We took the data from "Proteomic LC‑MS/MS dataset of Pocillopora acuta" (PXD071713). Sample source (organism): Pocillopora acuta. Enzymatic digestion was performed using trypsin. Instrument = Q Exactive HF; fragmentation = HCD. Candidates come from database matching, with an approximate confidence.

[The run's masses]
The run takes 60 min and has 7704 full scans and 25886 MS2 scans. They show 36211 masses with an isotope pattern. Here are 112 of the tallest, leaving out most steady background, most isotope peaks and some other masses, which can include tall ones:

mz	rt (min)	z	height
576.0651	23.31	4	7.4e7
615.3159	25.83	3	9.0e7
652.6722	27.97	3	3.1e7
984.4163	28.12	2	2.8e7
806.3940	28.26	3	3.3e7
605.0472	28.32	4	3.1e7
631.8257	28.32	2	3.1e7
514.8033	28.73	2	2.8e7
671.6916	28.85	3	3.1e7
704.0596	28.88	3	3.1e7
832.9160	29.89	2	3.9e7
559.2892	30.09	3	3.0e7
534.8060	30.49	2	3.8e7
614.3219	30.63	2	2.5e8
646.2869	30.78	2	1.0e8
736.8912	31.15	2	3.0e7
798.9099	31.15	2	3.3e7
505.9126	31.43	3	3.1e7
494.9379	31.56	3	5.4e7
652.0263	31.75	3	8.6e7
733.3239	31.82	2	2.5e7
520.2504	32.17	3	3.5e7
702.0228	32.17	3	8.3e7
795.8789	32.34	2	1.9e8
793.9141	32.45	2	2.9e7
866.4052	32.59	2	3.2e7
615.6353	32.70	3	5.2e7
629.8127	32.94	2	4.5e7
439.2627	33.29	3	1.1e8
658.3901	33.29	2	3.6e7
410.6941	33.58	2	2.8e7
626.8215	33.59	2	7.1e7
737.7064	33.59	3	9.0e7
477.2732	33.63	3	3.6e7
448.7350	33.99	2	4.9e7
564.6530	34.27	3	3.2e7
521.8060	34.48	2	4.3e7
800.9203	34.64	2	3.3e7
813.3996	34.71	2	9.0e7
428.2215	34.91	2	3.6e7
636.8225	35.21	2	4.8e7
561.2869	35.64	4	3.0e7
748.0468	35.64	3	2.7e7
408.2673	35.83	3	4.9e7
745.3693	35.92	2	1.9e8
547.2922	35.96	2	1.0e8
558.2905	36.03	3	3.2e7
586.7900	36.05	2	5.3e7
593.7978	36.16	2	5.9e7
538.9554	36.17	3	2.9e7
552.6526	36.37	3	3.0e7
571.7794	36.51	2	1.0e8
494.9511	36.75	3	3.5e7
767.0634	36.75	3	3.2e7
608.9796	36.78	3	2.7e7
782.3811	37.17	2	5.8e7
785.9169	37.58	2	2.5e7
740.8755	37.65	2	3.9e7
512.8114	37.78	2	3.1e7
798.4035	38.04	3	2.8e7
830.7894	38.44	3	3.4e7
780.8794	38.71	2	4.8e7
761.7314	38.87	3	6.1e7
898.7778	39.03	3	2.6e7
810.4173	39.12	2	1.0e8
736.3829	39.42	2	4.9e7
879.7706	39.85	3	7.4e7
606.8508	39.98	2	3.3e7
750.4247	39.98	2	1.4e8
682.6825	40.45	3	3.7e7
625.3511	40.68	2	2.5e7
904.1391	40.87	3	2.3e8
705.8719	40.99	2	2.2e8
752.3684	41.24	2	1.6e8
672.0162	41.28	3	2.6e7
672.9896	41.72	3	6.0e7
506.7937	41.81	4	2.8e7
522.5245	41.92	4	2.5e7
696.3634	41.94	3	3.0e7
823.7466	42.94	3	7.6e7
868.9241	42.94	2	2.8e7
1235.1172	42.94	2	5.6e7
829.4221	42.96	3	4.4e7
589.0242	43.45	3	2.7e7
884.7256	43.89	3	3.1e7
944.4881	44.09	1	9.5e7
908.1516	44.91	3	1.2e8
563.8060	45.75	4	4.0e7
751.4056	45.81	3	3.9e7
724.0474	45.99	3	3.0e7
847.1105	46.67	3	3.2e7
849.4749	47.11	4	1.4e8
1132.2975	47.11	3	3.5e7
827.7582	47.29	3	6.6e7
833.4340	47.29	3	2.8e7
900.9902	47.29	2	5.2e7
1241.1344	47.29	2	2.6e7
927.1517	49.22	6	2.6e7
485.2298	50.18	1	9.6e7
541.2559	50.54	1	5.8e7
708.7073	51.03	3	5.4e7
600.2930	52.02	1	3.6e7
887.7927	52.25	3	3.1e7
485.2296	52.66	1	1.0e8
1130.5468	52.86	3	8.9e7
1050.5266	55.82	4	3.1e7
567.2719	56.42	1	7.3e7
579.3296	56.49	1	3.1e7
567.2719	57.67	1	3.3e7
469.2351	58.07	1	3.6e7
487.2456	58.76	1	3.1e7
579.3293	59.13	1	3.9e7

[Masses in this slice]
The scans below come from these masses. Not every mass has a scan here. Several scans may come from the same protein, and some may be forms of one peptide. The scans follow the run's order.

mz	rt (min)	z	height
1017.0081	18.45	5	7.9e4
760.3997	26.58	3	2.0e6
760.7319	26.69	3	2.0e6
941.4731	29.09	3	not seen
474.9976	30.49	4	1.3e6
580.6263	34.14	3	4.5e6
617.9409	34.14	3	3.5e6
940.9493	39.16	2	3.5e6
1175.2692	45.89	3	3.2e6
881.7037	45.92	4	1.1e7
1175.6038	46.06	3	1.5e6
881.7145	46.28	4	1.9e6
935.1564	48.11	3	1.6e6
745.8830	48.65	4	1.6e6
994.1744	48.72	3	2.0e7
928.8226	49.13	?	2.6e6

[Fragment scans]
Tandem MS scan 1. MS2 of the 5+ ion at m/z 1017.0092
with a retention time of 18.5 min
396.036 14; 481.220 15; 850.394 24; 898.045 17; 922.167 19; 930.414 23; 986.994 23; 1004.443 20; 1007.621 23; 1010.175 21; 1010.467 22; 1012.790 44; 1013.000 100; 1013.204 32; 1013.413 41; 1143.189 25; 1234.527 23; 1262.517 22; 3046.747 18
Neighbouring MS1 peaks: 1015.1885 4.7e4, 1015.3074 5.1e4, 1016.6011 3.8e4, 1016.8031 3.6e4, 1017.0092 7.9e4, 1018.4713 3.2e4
Explained peaks: nothing assigned
Likeliest peptide: no reliable match

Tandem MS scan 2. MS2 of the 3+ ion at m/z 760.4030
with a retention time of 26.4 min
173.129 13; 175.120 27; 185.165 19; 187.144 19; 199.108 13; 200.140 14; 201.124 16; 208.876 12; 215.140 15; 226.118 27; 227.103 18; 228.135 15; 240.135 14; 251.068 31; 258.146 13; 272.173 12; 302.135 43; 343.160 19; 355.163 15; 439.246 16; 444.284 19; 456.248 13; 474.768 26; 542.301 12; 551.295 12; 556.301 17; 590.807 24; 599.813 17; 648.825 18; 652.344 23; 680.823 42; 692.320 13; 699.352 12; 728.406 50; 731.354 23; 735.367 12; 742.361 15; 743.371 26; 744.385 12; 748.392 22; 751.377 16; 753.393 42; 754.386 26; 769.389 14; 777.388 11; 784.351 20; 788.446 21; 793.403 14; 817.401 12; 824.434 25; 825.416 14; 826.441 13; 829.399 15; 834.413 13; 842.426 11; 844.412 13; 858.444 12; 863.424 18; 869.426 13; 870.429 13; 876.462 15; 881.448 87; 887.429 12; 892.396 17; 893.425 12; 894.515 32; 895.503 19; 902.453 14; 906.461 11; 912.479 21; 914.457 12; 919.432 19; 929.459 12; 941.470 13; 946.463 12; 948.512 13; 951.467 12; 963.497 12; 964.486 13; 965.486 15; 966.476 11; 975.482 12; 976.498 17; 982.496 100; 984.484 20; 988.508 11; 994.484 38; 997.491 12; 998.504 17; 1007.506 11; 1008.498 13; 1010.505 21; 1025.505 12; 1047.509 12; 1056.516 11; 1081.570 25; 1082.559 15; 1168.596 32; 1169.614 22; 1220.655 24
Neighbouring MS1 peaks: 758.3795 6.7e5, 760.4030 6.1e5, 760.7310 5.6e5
Explained peaks: 175.120: y1 +R; 551.295: y4 +VNY; 652.344: y5 +T; 753.393: y6 +T; 824.434: y7 +A; 881.448: y8 +G; 982.496: y9 +T; 1081.570: y10 +V; 1168.596: y11 +S; 912.479: y17^2+; 343.160: b4; 456.248: b5 +L; 439.246: b9^2+; 948.512: b10 +A; 474.768: b10^2+; 556.301: b11^2+ +Y; 599.813: b12^2+ +S; 863.424: y8-H2O; 964.486: y9-H2O; 965.486: y9-NH3; 988.508: y19-H2O^2+; 590.807: b12-H2O^2+; 258.146: a3; 754.386: precursor-H2O^3+
Likeliest peptide: GDLGLVKGHAYSVTGATTVNYR (confidence 90%)

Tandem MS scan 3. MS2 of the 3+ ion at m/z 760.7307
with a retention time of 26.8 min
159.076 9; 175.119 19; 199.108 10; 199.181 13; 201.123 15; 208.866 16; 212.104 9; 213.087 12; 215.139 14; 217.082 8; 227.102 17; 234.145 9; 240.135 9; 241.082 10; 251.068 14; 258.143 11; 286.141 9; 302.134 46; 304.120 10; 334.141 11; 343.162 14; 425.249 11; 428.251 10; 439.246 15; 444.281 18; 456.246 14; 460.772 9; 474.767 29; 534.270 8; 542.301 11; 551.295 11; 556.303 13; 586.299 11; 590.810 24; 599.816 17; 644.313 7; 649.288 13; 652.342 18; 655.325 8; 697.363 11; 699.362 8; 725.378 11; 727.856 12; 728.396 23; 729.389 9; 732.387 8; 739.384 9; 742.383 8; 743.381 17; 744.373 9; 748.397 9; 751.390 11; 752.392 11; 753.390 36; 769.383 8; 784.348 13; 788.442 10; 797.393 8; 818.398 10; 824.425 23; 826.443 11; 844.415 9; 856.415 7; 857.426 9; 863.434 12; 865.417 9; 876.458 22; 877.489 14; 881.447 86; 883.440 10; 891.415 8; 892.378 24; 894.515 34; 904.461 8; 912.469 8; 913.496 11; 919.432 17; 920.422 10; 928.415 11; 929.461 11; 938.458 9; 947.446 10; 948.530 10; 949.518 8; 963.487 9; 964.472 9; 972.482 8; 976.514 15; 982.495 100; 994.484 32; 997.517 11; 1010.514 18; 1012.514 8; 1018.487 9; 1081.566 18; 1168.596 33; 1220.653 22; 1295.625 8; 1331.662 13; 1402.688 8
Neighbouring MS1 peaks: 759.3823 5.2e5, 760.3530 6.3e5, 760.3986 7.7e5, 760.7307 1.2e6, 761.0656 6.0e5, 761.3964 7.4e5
Explained peaks: 175.119: y1 +R; 551.295: y4 +VNY; 652.342: y5 +T; 753.390: y6 +T; 824.425: y7 +A; 881.447: y8 +G; 982.495: y9 +T; 1081.566: y10 +V; 1168.596: y11 +S; 1331.662: y12 +Y; 1402.688: y13 +A; 912.469: y17^2+; 997.517: y19^2+ +GL; 286.141: b3 +GDL; 343.162: b4 +G; 456.246: b5 +L; 877.489: b9; 439.246: b9^2+; 948.530: b10 +A; 474.767: b10^2+; 556.303: b11^2+ +Y; 599.816: b12^2+ +S; 534.270: y4-NH3; 863.434: y8-H2O; 590.810: b12-H2O^2+; 258.143: a3; 428.251: a5; 159.076: int(TG); 201.123: int(VT)
Likeliest peptide: GDLGLVKGHAYSVTGATTVNYR selected as M+1 (confidence 99%)

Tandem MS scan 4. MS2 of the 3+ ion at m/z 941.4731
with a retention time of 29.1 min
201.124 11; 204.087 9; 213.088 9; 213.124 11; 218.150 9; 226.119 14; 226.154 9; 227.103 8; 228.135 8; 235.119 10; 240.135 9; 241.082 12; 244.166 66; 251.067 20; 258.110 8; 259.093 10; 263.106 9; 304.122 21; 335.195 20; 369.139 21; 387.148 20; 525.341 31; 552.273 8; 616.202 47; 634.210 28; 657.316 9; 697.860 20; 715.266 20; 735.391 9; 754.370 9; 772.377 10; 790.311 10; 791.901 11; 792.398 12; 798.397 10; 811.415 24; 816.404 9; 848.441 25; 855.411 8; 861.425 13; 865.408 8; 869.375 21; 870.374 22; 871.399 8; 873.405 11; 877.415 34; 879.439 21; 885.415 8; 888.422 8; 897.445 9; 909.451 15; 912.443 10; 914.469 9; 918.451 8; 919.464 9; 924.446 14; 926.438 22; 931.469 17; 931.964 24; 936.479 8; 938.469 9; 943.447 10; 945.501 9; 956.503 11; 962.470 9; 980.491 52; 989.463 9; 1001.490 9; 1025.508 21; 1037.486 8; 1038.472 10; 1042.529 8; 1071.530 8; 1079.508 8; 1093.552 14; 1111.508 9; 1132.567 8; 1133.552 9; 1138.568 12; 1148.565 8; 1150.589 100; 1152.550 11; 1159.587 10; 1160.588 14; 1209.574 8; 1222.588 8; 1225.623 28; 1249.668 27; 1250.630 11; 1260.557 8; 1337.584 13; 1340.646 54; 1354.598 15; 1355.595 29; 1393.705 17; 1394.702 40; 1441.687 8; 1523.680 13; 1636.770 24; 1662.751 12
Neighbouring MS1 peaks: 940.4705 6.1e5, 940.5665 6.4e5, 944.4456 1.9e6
Explained peaks: nothing assigned
Likeliest peptide: unassigned

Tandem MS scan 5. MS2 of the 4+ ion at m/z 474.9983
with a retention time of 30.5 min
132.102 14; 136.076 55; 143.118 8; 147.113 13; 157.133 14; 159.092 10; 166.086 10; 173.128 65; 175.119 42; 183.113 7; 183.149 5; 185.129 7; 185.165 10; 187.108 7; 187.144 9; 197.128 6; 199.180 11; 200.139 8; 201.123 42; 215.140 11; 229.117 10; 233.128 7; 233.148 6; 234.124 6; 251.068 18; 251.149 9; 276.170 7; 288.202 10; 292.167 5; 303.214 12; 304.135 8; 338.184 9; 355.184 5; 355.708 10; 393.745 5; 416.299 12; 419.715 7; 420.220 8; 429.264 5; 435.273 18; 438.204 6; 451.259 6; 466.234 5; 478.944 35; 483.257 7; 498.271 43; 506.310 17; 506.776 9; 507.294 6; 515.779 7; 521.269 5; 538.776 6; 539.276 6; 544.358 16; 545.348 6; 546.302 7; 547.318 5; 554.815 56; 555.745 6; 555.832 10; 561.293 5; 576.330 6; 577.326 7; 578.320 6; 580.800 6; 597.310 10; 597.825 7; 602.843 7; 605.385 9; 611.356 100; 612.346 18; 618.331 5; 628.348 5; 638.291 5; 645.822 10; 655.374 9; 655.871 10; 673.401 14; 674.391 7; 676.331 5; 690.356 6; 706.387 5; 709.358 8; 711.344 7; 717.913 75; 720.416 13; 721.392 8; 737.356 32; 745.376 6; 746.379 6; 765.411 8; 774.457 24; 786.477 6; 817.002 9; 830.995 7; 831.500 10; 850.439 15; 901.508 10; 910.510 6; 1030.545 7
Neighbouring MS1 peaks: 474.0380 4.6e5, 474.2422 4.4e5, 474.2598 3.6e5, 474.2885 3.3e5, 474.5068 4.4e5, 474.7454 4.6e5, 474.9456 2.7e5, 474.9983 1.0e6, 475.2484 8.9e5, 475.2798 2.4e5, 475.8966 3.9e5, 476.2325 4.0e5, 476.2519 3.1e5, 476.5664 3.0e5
Explained peaks: 175.119: y1 +R; 303.214: y2 +K; 416.299: y3 +I; 544.358: y4 +Q; 673.401: y5 +E; 786.477: y6 +L; 393.745: y6^2+; 901.508: y7 +D; 451.259: y7^2+; 1030.545: y8 +E; 515.779: y8^2+; 597.310: y9^2+ +Y; 690.356: y10^2+ +W; 555.745: b8^2+; 200.139: y3-NH3^2+; 506.776: y8-H2O^2+; 745.376: y11-H2O^2+; 233.128: a2; 136.076: imm. Y; 159.092: imm. W
Likeliest peptide: PYKQWYEDLEQIKR selected as M+1 (confidence 99%)

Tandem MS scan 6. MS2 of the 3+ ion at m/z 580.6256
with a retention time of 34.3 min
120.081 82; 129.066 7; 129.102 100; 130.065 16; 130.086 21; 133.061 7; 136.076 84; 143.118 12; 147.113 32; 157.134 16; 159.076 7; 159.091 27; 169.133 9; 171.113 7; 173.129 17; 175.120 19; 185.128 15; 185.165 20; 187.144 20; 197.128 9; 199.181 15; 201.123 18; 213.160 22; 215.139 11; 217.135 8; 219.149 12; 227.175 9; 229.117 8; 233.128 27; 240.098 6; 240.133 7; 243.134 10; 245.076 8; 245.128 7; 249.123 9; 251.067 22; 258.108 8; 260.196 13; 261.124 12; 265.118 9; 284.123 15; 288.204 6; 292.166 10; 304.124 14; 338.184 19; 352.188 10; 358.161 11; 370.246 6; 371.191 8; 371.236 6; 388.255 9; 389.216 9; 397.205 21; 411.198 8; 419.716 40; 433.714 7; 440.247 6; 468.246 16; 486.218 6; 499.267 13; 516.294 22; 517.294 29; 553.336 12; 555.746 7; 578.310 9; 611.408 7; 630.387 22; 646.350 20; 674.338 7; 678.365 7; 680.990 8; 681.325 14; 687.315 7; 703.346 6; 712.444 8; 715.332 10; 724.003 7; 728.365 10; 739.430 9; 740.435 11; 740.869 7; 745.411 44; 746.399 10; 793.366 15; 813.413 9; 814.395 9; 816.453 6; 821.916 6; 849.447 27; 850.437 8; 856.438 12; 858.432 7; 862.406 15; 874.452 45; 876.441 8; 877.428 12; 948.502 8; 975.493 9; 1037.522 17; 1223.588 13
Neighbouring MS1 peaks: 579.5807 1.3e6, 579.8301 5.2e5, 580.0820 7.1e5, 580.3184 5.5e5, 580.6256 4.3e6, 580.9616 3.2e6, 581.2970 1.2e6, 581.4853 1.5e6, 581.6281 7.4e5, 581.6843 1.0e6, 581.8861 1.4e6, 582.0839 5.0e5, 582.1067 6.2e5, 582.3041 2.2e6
Explained peaks: 147.113: y1 +K; 260.196: y2 +I; 388.255: y3 +Q; 517.294: y4 +E; 630.387: y5 +L; 745.411: y6 +D; 874.452: y7 +E; 1037.522: y8 +Y; 821.916: y12^2+; 261.124: b2 +PY; 389.216: b3 +K; 703.346: b5 +QW; 352.188: b5^2+; 433.714: b6^2+ +Y; 555.746: b8^2+ +ED; 1223.588: b9 +L; 129.102: y1-H2O; 130.086: y1-NH3; 370.246: y3-H2O; 371.236: y3-NH3; 856.438: y7-H2O; 499.267: b4-H2O; 233.128: a2; 358.161: int(EDL); 371.191: int(LEQ); 486.218: int(DLEQ); 136.076: imm. Y; 159.091: imm. W
Likeliest peptide: PYKQWYEDLEQIK (confidence 99%)

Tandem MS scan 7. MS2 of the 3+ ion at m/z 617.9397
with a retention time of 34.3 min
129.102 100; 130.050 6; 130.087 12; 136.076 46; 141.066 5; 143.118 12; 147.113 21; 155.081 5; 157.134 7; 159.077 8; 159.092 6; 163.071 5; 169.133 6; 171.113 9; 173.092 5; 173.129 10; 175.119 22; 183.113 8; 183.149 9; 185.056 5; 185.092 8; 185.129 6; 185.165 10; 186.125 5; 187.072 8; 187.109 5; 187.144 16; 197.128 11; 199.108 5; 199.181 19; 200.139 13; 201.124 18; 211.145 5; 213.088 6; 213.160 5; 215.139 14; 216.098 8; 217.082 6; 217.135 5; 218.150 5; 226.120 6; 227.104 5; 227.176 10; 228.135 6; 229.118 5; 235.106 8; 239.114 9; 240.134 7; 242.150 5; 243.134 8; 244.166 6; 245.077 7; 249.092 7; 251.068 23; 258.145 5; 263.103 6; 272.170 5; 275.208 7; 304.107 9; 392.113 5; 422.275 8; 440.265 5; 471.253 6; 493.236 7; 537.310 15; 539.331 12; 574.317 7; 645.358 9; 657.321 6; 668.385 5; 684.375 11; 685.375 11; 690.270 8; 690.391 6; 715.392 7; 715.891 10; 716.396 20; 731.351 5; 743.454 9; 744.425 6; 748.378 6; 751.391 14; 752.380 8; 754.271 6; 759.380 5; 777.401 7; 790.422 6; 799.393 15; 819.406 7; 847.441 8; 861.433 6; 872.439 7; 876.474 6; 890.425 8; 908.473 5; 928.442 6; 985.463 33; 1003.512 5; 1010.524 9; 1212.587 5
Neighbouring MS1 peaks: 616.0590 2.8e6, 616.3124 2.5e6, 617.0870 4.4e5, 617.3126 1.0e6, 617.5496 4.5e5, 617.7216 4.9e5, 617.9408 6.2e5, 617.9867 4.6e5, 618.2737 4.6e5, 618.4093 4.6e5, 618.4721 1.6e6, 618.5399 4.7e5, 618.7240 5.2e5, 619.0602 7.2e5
Explained peaks: 147.113: y1 +K; 275.208: y2 +K; 422.275: y3 +F; 537.310: y4 +D; 684.375: y5 +F; 799.393: y6 +D; 928.442: y7 +E; 985.463: y8 +G; 493.236: y8^2+; 1212.587: y11 +GGL; 657.321: y12^2+ +T; 392.113: b3 +M[Oxidation]ED; 754.271: b7; 129.102: y1-H2O; 130.087: y1-NH3; 213.088: b2-CH4SO; 690.270: b7-CH4SO; 249.092: a2
Likeliest peptide: M[Oxidation]EDFTGGLGEDFDFKK (confidence 99%)

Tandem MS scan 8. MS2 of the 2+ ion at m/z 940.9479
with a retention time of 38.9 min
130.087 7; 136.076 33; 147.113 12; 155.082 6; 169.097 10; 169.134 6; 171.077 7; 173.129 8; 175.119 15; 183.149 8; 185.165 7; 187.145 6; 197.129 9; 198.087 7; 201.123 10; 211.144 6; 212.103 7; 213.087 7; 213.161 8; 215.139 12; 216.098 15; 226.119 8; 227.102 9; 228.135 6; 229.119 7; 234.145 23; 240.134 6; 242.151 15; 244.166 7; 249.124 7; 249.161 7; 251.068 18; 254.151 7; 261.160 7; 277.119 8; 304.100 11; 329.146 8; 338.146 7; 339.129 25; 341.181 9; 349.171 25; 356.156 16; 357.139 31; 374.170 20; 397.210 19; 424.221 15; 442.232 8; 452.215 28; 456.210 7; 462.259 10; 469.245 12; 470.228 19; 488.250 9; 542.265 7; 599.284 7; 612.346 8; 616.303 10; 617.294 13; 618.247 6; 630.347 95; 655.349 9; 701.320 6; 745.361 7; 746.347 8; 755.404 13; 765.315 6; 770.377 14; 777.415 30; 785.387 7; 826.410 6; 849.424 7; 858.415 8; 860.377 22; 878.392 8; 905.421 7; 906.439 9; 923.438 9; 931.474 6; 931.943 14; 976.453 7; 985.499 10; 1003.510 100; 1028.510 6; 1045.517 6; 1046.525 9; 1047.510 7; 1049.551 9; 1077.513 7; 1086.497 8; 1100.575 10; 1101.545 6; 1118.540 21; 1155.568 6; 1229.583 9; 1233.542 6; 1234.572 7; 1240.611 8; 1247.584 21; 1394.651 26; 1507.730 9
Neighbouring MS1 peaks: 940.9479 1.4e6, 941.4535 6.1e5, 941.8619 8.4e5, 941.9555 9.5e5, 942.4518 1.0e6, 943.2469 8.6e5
Explained peaks: 147.113: y1 +K; 234.145: y2 +S; 349.171: y3 +D; 462.259: y4 +I; 630.347: y6 +PA; 777.415: y7 +F; 1003.510: y9 +PE; 1118.540: y10 +D; 1247.584: y11 +E; 1394.651: y12 +F; 1507.730: y13 +L; 216.098: b2 +QS; 374.170: b4 +GT; 878.392: b8; 130.087: y1-NH3; 985.499: y9-H2O; 1229.583: y11-H2O; 198.087: b2-H2O; 356.156: b4-H2O; 357.139: b4-NH3; 469.245: b5-H2O; 470.228: b5-NH3; 617.294: b6-NH3; 745.361: b7-H2O; 860.377: b8-H2O; 1233.542: b11-H2O; 931.943: precursor-H2O^2+; 169.097: int(PA); 187.145: int(TL-CO); 197.129: int(TL-H2O); 201.123: int(ID-CO); 213.087: int(DP); 215.139: int(TL); 227.102: int(PE); 229.119: int(ID); 249.124: int(FE-CO); 261.160: int(LF); 277.119: int(FE); 397.210: int(PAID); 542.265: int(PEFPA); 655.349: int(PEFPAI)
Likeliest peptide: QSGTLFEDPEFPAIDSK (confidence 99%)

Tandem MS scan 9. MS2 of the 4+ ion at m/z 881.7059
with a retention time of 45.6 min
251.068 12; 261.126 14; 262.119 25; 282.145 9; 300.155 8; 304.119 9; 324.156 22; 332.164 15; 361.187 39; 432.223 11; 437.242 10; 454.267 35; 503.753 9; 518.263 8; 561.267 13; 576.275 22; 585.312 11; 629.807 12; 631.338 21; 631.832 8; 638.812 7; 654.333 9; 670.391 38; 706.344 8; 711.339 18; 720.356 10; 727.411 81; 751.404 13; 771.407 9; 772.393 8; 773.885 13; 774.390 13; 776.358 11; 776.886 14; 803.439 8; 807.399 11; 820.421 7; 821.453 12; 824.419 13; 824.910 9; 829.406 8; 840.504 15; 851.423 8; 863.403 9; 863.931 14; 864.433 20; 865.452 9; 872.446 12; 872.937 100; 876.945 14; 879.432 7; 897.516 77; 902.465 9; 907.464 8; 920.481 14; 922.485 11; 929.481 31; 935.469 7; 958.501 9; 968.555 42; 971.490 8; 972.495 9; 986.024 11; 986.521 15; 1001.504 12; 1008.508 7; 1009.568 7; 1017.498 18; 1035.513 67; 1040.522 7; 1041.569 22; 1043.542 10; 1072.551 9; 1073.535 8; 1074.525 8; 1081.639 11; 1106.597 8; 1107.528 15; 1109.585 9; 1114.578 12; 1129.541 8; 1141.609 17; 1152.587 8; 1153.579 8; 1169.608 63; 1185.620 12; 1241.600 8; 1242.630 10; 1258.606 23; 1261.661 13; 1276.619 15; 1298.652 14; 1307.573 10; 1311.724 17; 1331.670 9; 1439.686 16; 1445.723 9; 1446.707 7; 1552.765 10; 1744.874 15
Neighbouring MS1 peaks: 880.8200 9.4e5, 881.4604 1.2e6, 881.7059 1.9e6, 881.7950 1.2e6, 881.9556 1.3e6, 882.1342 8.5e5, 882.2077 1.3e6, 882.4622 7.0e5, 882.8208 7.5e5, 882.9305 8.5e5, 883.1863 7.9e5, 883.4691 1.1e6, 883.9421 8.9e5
Explained peaks: 821.453: y7; 958.501: y8 +H; 1072.551: y9 +N; 1169.608: y10 +P; 585.312: y10^2+; 1298.652: y11 +E; 1445.723: y12 +F; 773.885: y13^2+ +T; 824.419: y14^2+ +T; 1744.874: y15 +P; 872.937: y15^2+; 929.481: y16^2+ +I; 986.024: y17^2+ +I; 706.344: b6; 807.399: b7 +T; 920.481: b8 +L; 1035.513: b9 +D; 518.263: b9^2+; 1276.619: b12 +PGS; 638.812: b12^2+; 1439.686: b13 +Y; 720.356: b13^2+; 1552.765: b14 +L; 776.886: b14^2+; 803.439: y7-H2O; 1152.587: y10-NH3; 863.931: y15-H2O^2+; 864.433: y15-NH3^2+; 902.465: b8-H2O; 1017.498: b9-H2O; 1258.606: b12-H2O; 629.807: b12-H2O^2+; 711.339: b13-H2O^2+; 824.910: b15-NH3^2+; 876.945: precursor-H2O^4+; 282.145: int(PTT-H2O); 300.155: int(PTT); 774.390: y13^2+ M+1; 986.521: y17^2+ M+1
Likeliest peptide: EVTGRYTLDPGSYLIIPTTFEPNHTGEFIVR selected as M+1 (confidence 99%)

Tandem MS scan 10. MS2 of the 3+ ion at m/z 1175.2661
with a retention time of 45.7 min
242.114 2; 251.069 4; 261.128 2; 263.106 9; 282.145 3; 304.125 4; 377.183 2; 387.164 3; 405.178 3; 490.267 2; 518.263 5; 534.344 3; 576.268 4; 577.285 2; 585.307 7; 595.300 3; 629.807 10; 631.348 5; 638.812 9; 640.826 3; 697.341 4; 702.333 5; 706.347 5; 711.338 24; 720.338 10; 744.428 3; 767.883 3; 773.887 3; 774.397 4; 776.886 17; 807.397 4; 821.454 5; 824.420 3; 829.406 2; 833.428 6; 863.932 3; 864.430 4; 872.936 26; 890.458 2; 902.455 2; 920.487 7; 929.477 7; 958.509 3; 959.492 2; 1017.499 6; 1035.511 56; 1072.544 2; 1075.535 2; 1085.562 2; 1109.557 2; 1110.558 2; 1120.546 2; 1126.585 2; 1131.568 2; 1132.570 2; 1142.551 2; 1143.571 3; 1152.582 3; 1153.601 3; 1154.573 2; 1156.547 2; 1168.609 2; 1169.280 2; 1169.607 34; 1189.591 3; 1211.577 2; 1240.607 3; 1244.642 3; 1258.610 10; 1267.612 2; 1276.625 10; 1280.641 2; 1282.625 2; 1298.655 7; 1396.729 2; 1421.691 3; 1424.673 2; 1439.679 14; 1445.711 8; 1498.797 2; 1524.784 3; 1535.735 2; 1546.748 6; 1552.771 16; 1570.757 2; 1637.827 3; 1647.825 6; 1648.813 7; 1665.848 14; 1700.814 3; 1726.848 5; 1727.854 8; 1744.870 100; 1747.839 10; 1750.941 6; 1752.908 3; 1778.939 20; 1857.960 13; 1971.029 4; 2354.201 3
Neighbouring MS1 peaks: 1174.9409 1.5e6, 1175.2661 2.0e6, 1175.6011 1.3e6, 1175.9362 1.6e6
Explained peaks: 534.344: y4; 821.454: y7 +TGE; 958.509: y8 +H; 1072.544: y9 +N; 1169.607: y10 +P; 585.307: y10^2+; 1298.655: y11 +E; 1445.711: y12 +F; 1546.748: y13 +T; 773.887: y13^2+; 1647.825: y14 +T; 824.420: y14^2+; 1744.870: y15 +P; 872.936: y15^2+; 1857.960: y16 +I; 929.477: y16^2+; 1971.029: y17 +I; 1244.642: y22^2+; 706.347: b6; 807.397: b7 +T; 920.487: b8 +L; 1035.511: b9 +D; 518.263: b9^2+; 1132.570: b10 +P; 1189.591: b11 +G; 595.300: b11^2+; 1276.625: b12 +S; 638.812: b12^2+; 1439.679: b13 +Y; 720.338: b13^2+; 1552.771: b14 +L; 776.886: b14^2+; 1665.848: b15 +I; 833.428: b15^2+; 1778.939: b16 +I; 2354.201: b21; 1152.582: y10-NH3; 1280.641: y11-H2O; 640.826: y11-H2O^2+; 1726.848: y15-H2O; 1727.854: y15-NH3; 863.932: y15-H2O^2+; 864.430: y15-NH3^2+; 902.455: b8-H2O; 1017.499: b9-H2O; 1258.610: b12-H2O; 629.807: b12-H2O^2+; 1421.691: b13-H2O; 711.338: b13-H2O^2+; 1535.735: b14-NH3; 767.883: b14-H2O^2+; 1648.813: b15-NH3; 1168.609: b21-H2O^2+; 1750.941: a16; 1169.280: precursor-NH3^3+; 242.114: int(PGS); 405.178: int(PGSY); 576.268: int(PTTFE); 631.348: int(PGSYLI)
Likeliest peptide: EVTGRYTLDPGSYLIIPTTFEPNHTGEFIVR selected as M+1 (confidence 99%)

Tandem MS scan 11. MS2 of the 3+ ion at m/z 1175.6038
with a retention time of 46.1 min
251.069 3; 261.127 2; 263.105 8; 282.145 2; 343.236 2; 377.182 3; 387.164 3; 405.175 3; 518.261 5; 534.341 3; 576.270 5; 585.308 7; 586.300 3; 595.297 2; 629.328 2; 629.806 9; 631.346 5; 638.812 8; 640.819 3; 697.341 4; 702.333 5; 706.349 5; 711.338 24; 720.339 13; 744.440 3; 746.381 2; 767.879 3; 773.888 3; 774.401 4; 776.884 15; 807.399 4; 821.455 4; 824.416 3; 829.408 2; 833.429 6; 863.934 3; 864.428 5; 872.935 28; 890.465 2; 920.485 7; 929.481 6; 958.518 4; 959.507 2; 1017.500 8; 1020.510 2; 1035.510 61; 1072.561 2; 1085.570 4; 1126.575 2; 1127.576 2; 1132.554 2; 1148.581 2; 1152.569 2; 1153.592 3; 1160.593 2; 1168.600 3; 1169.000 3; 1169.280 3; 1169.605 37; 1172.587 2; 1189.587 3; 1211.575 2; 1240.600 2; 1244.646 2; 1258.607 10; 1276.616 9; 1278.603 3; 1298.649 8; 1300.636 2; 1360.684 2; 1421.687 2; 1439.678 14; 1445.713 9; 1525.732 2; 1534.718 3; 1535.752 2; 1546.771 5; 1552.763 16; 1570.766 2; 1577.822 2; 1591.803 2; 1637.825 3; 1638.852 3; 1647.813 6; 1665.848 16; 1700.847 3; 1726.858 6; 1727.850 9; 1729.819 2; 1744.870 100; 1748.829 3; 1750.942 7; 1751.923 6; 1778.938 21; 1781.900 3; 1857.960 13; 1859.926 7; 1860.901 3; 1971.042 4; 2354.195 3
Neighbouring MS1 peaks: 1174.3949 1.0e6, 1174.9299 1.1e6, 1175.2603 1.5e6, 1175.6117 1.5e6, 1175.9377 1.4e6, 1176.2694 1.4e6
Explained peaks: 534.341: y4; 821.455: y7 +TGE; 958.518: y8 +H; 1072.561: y9 +N; 1169.605: y10 +P; 585.308: y10^2+; 1298.649: y11 +E; 1445.713: y12 +F; 1546.771: y13 +T; 773.888: y13^2+; 1647.813: y14 +T; 824.416: y14^2+; 1744.870: y15 +P; 872.935: y15^2+; 1857.960: y16 +I; 929.481: y16^2+; 1971.042: y17 +I; 1244.646: y22^2+; 706.349: b6; 807.399: b7 +T; 920.485: b8 +L; 1035.510: b9 +D; 518.261: b9^2+; 1132.554: b10 +P; 1189.587: b11 +G; 595.297: b11^2+; 1276.616: b12 +S; 638.812: b12^2+; 1439.678: b13 +Y; 720.339: b13^2+; 1552.763: b14 +L; 776.884: b14^2+; 1665.848: b15 +I; 833.429: b15^2+; 1778.938: b16 +I; 2354.195: b21; 1152.569: y10-NH3; 640.819: y11-H2O^2+; 1726.858: y15-H2O; 1727.850: y15-NH3; 863.934: y15-H2O^2+; 864.428: y15-NH3^2+; 1638.852: y29-H2O^2+; 1017.500: b9-H2O; 586.300: b11-H2O^2+; 1258.607: b12-H2O; 629.806: b12-H2O^2+; 1421.687: b13-H2O; 711.338: b13-H2O^2+; 1535.752: b14-NH3; 767.879: b14-H2O^2+; 1168.600: b21-H2O^2+; 1750.942: a16; 405.175: int(PGSY); 576.270: int(PTTFE); 631.346: int(PGSYLI)
Likeliest peptide: EVTGRYTLDPGSYLIIPTTFEPNHTGEFIVR selected as M+2 (confidence 99%)

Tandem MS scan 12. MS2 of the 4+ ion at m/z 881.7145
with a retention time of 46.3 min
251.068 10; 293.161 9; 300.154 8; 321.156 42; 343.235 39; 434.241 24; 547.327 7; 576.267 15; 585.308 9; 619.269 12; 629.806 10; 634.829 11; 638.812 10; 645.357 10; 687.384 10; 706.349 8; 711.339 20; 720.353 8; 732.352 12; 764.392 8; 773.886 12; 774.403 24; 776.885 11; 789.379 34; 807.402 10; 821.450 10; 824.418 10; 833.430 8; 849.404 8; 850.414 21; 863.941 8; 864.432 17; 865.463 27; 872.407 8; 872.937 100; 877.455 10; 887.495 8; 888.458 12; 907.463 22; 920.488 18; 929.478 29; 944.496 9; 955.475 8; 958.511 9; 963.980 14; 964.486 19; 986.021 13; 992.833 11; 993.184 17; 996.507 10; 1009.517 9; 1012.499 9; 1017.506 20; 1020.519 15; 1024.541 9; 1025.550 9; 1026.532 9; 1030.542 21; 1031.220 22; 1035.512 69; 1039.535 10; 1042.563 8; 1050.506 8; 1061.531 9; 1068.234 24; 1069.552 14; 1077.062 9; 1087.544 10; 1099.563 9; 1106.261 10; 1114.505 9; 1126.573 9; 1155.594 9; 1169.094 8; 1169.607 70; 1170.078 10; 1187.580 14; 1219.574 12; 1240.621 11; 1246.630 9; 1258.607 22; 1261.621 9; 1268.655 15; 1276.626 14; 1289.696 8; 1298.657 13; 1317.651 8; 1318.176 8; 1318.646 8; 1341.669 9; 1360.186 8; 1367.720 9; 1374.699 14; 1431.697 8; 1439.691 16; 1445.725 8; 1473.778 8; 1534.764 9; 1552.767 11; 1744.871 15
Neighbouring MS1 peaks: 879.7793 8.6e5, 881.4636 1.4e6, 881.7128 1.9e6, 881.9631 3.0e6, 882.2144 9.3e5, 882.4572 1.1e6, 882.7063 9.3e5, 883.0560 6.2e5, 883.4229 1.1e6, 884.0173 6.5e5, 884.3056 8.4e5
Explained peaks: 821.450: y7; 958.511: y8 +H; 1169.607: y10 +PN; 585.308: y10^2+; 1298.657: y11 +E; 1445.725: y12 +F; 773.886: y13^2+ +T; 824.418: y14^2+ +T; 1744.871: y15 +P; 872.937: y15^2+; 929.478: y16^2+ +I; 986.021: y17^2+ +I; 1042.563: y18^2+ +L; 706.349: b6; 807.402: b7 +T; 920.488: b8 +L; 1035.512: b9 +D; 1276.626: b12 +PGS; 638.812: b12^2+; 1439.691: b13 +Y; 720.353: b13^2+; 1552.767: b14 +L; 776.885: b14^2+; 833.430: b15^2+ +I; 1039.535: b19^2+; 863.941: y15-H2O^2+; 864.432: y15-NH3^2+; 789.379: b7-H2O; 1017.506: b9-H2O; 1258.607: b12-H2O; 629.806: b12-H2O^2+; 711.339: b13-H2O^2+; 1534.764: b14-H2O; 1030.542: b19-H2O^2+; 1169.094: b21-NH3^2+; 300.154: int(PTT); 576.267: int(PTTFE)
Likeliest peptide: EVTGRYTLDPGSYLIIPTTFEPNHTGEFIVR selected as M+1 (confidence 90%)

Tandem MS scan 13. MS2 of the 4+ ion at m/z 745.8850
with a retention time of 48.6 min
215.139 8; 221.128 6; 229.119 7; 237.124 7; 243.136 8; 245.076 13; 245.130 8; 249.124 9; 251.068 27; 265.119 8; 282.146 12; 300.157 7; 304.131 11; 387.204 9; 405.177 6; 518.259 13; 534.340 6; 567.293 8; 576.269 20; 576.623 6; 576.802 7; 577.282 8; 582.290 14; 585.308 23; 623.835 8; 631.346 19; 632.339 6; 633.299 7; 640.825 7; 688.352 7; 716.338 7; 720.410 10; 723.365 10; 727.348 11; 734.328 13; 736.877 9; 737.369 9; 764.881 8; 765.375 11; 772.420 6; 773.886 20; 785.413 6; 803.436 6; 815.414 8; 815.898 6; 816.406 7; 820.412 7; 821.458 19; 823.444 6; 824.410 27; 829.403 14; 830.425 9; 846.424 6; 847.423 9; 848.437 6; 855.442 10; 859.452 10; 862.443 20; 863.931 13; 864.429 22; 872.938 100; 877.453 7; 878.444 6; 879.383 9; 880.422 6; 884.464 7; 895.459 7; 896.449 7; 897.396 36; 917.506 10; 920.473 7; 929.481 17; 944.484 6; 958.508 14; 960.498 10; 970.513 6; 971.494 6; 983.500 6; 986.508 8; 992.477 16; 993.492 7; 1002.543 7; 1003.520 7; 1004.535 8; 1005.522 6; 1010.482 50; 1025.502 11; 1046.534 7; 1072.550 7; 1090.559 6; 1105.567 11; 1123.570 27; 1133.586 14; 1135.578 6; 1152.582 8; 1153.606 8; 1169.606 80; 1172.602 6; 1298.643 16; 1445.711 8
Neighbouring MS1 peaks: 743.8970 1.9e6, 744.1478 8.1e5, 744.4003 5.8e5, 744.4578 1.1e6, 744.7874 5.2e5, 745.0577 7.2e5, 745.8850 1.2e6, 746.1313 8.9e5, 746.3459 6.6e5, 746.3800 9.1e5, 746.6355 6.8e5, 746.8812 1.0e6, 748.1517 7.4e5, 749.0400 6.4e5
Explained peaks: 534.340: y4; 720.410: y6 +GE; 821.458: y7 +T; 958.508: y8 +H; 1072.550: y9 +N; 1169.606: y10 +P; 585.308: y10^2+; 1298.643: y11 +E; 1445.711: y12 +F; 723.365: y12^2+; 773.886: y13^2+ +T; 824.410: y14^2+ +T; 872.938: y15^2+ +P; 582.290: y15^3+; 929.481: y16^2+ +I; 265.119: b2 +YT; 734.328: b7; 897.396: b8 +Y; 1010.482: b9 +L; 1123.570: b10 +I; 803.436: y7-H2O; 1152.582: y10-NH3; 576.802: y10-NH3^2+; 640.825: y11-H2O^2+; 764.881: y13-H2O^2+; 765.375: y13-NH3^2+; 815.414: y14-H2O^2+; 815.898: y14-NH3^2+; 863.931: y15-H2O^2+; 864.429: y15-NH3^2+; 920.473: y16-H2O^2+; 716.338: b7-H2O; 879.383: b8-H2O; 992.477: b9-H2O; 1105.567: b10-H2O; 237.124: a2; 215.139: int(TL); 221.128: int(TF-CO); 229.119: int(LD); 249.124: int(TF); 282.146: int(PTT-H2O); 300.157: int(PTT); 405.177: int(PGSY); 518.259: int(PGSYL); 576.269: int(PTTFE); 631.346: int(PGSYLI); 816.406: y14-NH3^2+ M+1
Likeliest peptide: YTLDPGSYLIIPTTFEPNHTGEFIVR (confidence 99%)

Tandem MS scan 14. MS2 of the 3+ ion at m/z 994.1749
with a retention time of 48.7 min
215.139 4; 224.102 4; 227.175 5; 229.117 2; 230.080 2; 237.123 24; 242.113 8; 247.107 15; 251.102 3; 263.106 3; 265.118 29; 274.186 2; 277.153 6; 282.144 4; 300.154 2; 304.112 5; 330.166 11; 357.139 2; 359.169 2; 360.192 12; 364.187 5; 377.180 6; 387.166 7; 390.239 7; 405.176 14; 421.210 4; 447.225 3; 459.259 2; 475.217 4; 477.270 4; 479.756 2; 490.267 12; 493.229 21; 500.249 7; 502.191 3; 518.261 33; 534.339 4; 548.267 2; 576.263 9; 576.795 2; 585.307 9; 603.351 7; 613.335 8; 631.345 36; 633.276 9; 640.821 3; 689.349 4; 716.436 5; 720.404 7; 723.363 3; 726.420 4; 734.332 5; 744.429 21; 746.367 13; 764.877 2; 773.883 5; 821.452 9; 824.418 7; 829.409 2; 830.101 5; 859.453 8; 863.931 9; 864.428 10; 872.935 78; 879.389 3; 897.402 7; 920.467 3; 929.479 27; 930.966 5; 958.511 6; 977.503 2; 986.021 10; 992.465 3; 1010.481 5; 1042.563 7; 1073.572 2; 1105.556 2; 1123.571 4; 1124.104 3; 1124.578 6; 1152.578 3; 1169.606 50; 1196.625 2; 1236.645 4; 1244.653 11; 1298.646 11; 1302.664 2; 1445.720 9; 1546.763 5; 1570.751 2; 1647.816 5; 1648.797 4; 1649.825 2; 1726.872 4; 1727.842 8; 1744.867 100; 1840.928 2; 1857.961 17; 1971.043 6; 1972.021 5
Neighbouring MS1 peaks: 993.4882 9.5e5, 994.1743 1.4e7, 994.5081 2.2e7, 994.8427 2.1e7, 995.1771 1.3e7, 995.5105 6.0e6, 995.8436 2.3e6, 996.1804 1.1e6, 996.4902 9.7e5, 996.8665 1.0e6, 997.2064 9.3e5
Same neutral mass as scan 13, at another charge and at about the same time. Shared peaks include scan 13's y10^2+, y11, y12, y12^2+, y13^2+, y14^2+, y15^2+ and y16^2+.
Explained peaks: 274.186: y2 +VR; 534.339: y4 +FI; 720.404: y6 +GE; 821.452: y7 +T; 958.511: y8 +H; 479.756: y8^2+; 1169.606: y10 +PN; 585.307: y10^2+; 1298.646: y11 +E; 1445.720: y12 +F; 723.363: y12^2+; 1546.763: y13 +T; 773.883: y13^2+; 1647.816: y14 +T; 824.418: y14^2+; 1744.867: y15 +P; 872.935: y15^2+; 1857.961: y16 +I; 929.479: y16^2+; 1971.043: y17 +I; 986.021: y17^2+; 1042.563: y18^2+ +L; 1124.104: y19^2+ +Y; 1244.653: y22^2+ +PGS; 265.118: b2 +YT; 493.229: b4 +LD; 734.332: b7 +PGS; 897.402: b8 +Y; 1010.481: b9 +L; 1123.571: b10 +I; 1236.645: b11 +I; 1152.578: y10-NH3; 576.795: y10-NH3^2+; 640.821: y11-H2O^2+; 764.877: y13-H2O^2+; 1726.872: y15-H2O; 1727.842: y15-NH3; 863.931: y15-H2O^2+; 864.428: y15-NH3^2+; 1840.928: y16-NH3; 920.467: y16-H2O^2+; 977.503: y17-NH3^2+; 247.107: b2-H2O; 360.192: b3-H2O; 475.217: b4-H2O; 879.389: b8-H2O; 992.465: b9-H2O; 1105.556: b10-H2O; 237.123: a2; 215.139: int(TL); 224.102: int(PGS-H2O); 227.175: int(LI); 229.117: int(LD); 242.113: int(PGS); 251.102: int(SY); 277.153: int(YL); 282.144: int(PTT-H2O); 300.154: int(PTT); 330.166: int(TLD); 357.139: int(DPGS); 364.187: int(SYL); 390.239: int(YLI); 405.176: int(PGSY); 421.210: int(GSYL); 447.225: int(PTTF); 477.270: int(SYLI); 518.261: int(PGSYL); 576.263: int(PTTFE); 631.345: int(PGSYLI); 1124.578: b10 M+1
Likeliest peptide: YTLDPGSYLIIPTTFEPNHTGEFIVR (confidence 99%)

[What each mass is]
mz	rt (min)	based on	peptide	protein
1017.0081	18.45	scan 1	unknown	-
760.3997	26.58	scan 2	GDLGLVKGHAYSVTGATTVNYR	Calpain catalytic domain-containing protein (A0A3M6TZA6)
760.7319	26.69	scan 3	GDLGLVKGHAYSVTGATTVNYR selected as M+1	Calpain catalytic domain-containing protein (A0A3M6TZA6)
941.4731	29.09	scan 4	unknown	-
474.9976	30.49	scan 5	PYKQWYEDLEQIKR selected as M+1	Calpain catalytic domain-containing protein (A0A3M6TZA6)
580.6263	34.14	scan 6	PYKQWYEDLEQIK	Calpain catalytic domain-containing protein (A0A3M6TZA6)
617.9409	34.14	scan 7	M[Oxidation]EDFTGGLGEDFDFKK	Calpain catalytic domain-containing protein (A0A3M6TZA6)
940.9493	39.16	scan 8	QSGTLFEDPEFPAIDSK	Calpain catalytic domain-containing protein (A0A3M6TZA6)
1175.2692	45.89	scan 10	EVTGRYTLDPGSYLIIPTTFEPNHTGEFIVR selected as M+1	Calpain catalytic domain-containing protein (A0A3M6TZA6)
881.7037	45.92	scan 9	EVTGRYTLDPGSYLIIPTTFEPNHTGEFIVR selected as M+1	Calpain catalytic domain-containing protein (A0A3M6TZA6)
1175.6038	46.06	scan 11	EVTGRYTLDPGSYLIIPTTFEPNHTGEFIVR selected as M+2	Calpain catalytic domain-containing protein (A0A3M6TZA6)
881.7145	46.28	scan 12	EVTGRYTLDPGSYLIIPTTFEPNHTGEFIVR selected as M+1	Calpain catalytic domain-containing protein (A0A3M6TZA6)
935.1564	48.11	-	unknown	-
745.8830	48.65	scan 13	YTLDPGSYLIIPTTFEPNHTGEFIVR	Calpain catalytic domain-containing protein (A0A3M6TZA6)
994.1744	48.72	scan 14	YTLDPGSYLIIPTTFEPNHTGEFIVR	Calpain catalytic domain-containing protein (A0A3M6TZA6)
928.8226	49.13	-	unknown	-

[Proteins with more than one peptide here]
- Scans 2, 3, 5, 6, 7, 8, 9, 10, 11, 12, 13 and 14: 7 peptides of Calpain catalytic domain-containing protein (pdam_00019720, A0A3M6TZA6, Pocillopora damicornis). These scans cover residues 2-15, 19-35, 188-203, 242-263 and 456-486 of its 659 residues.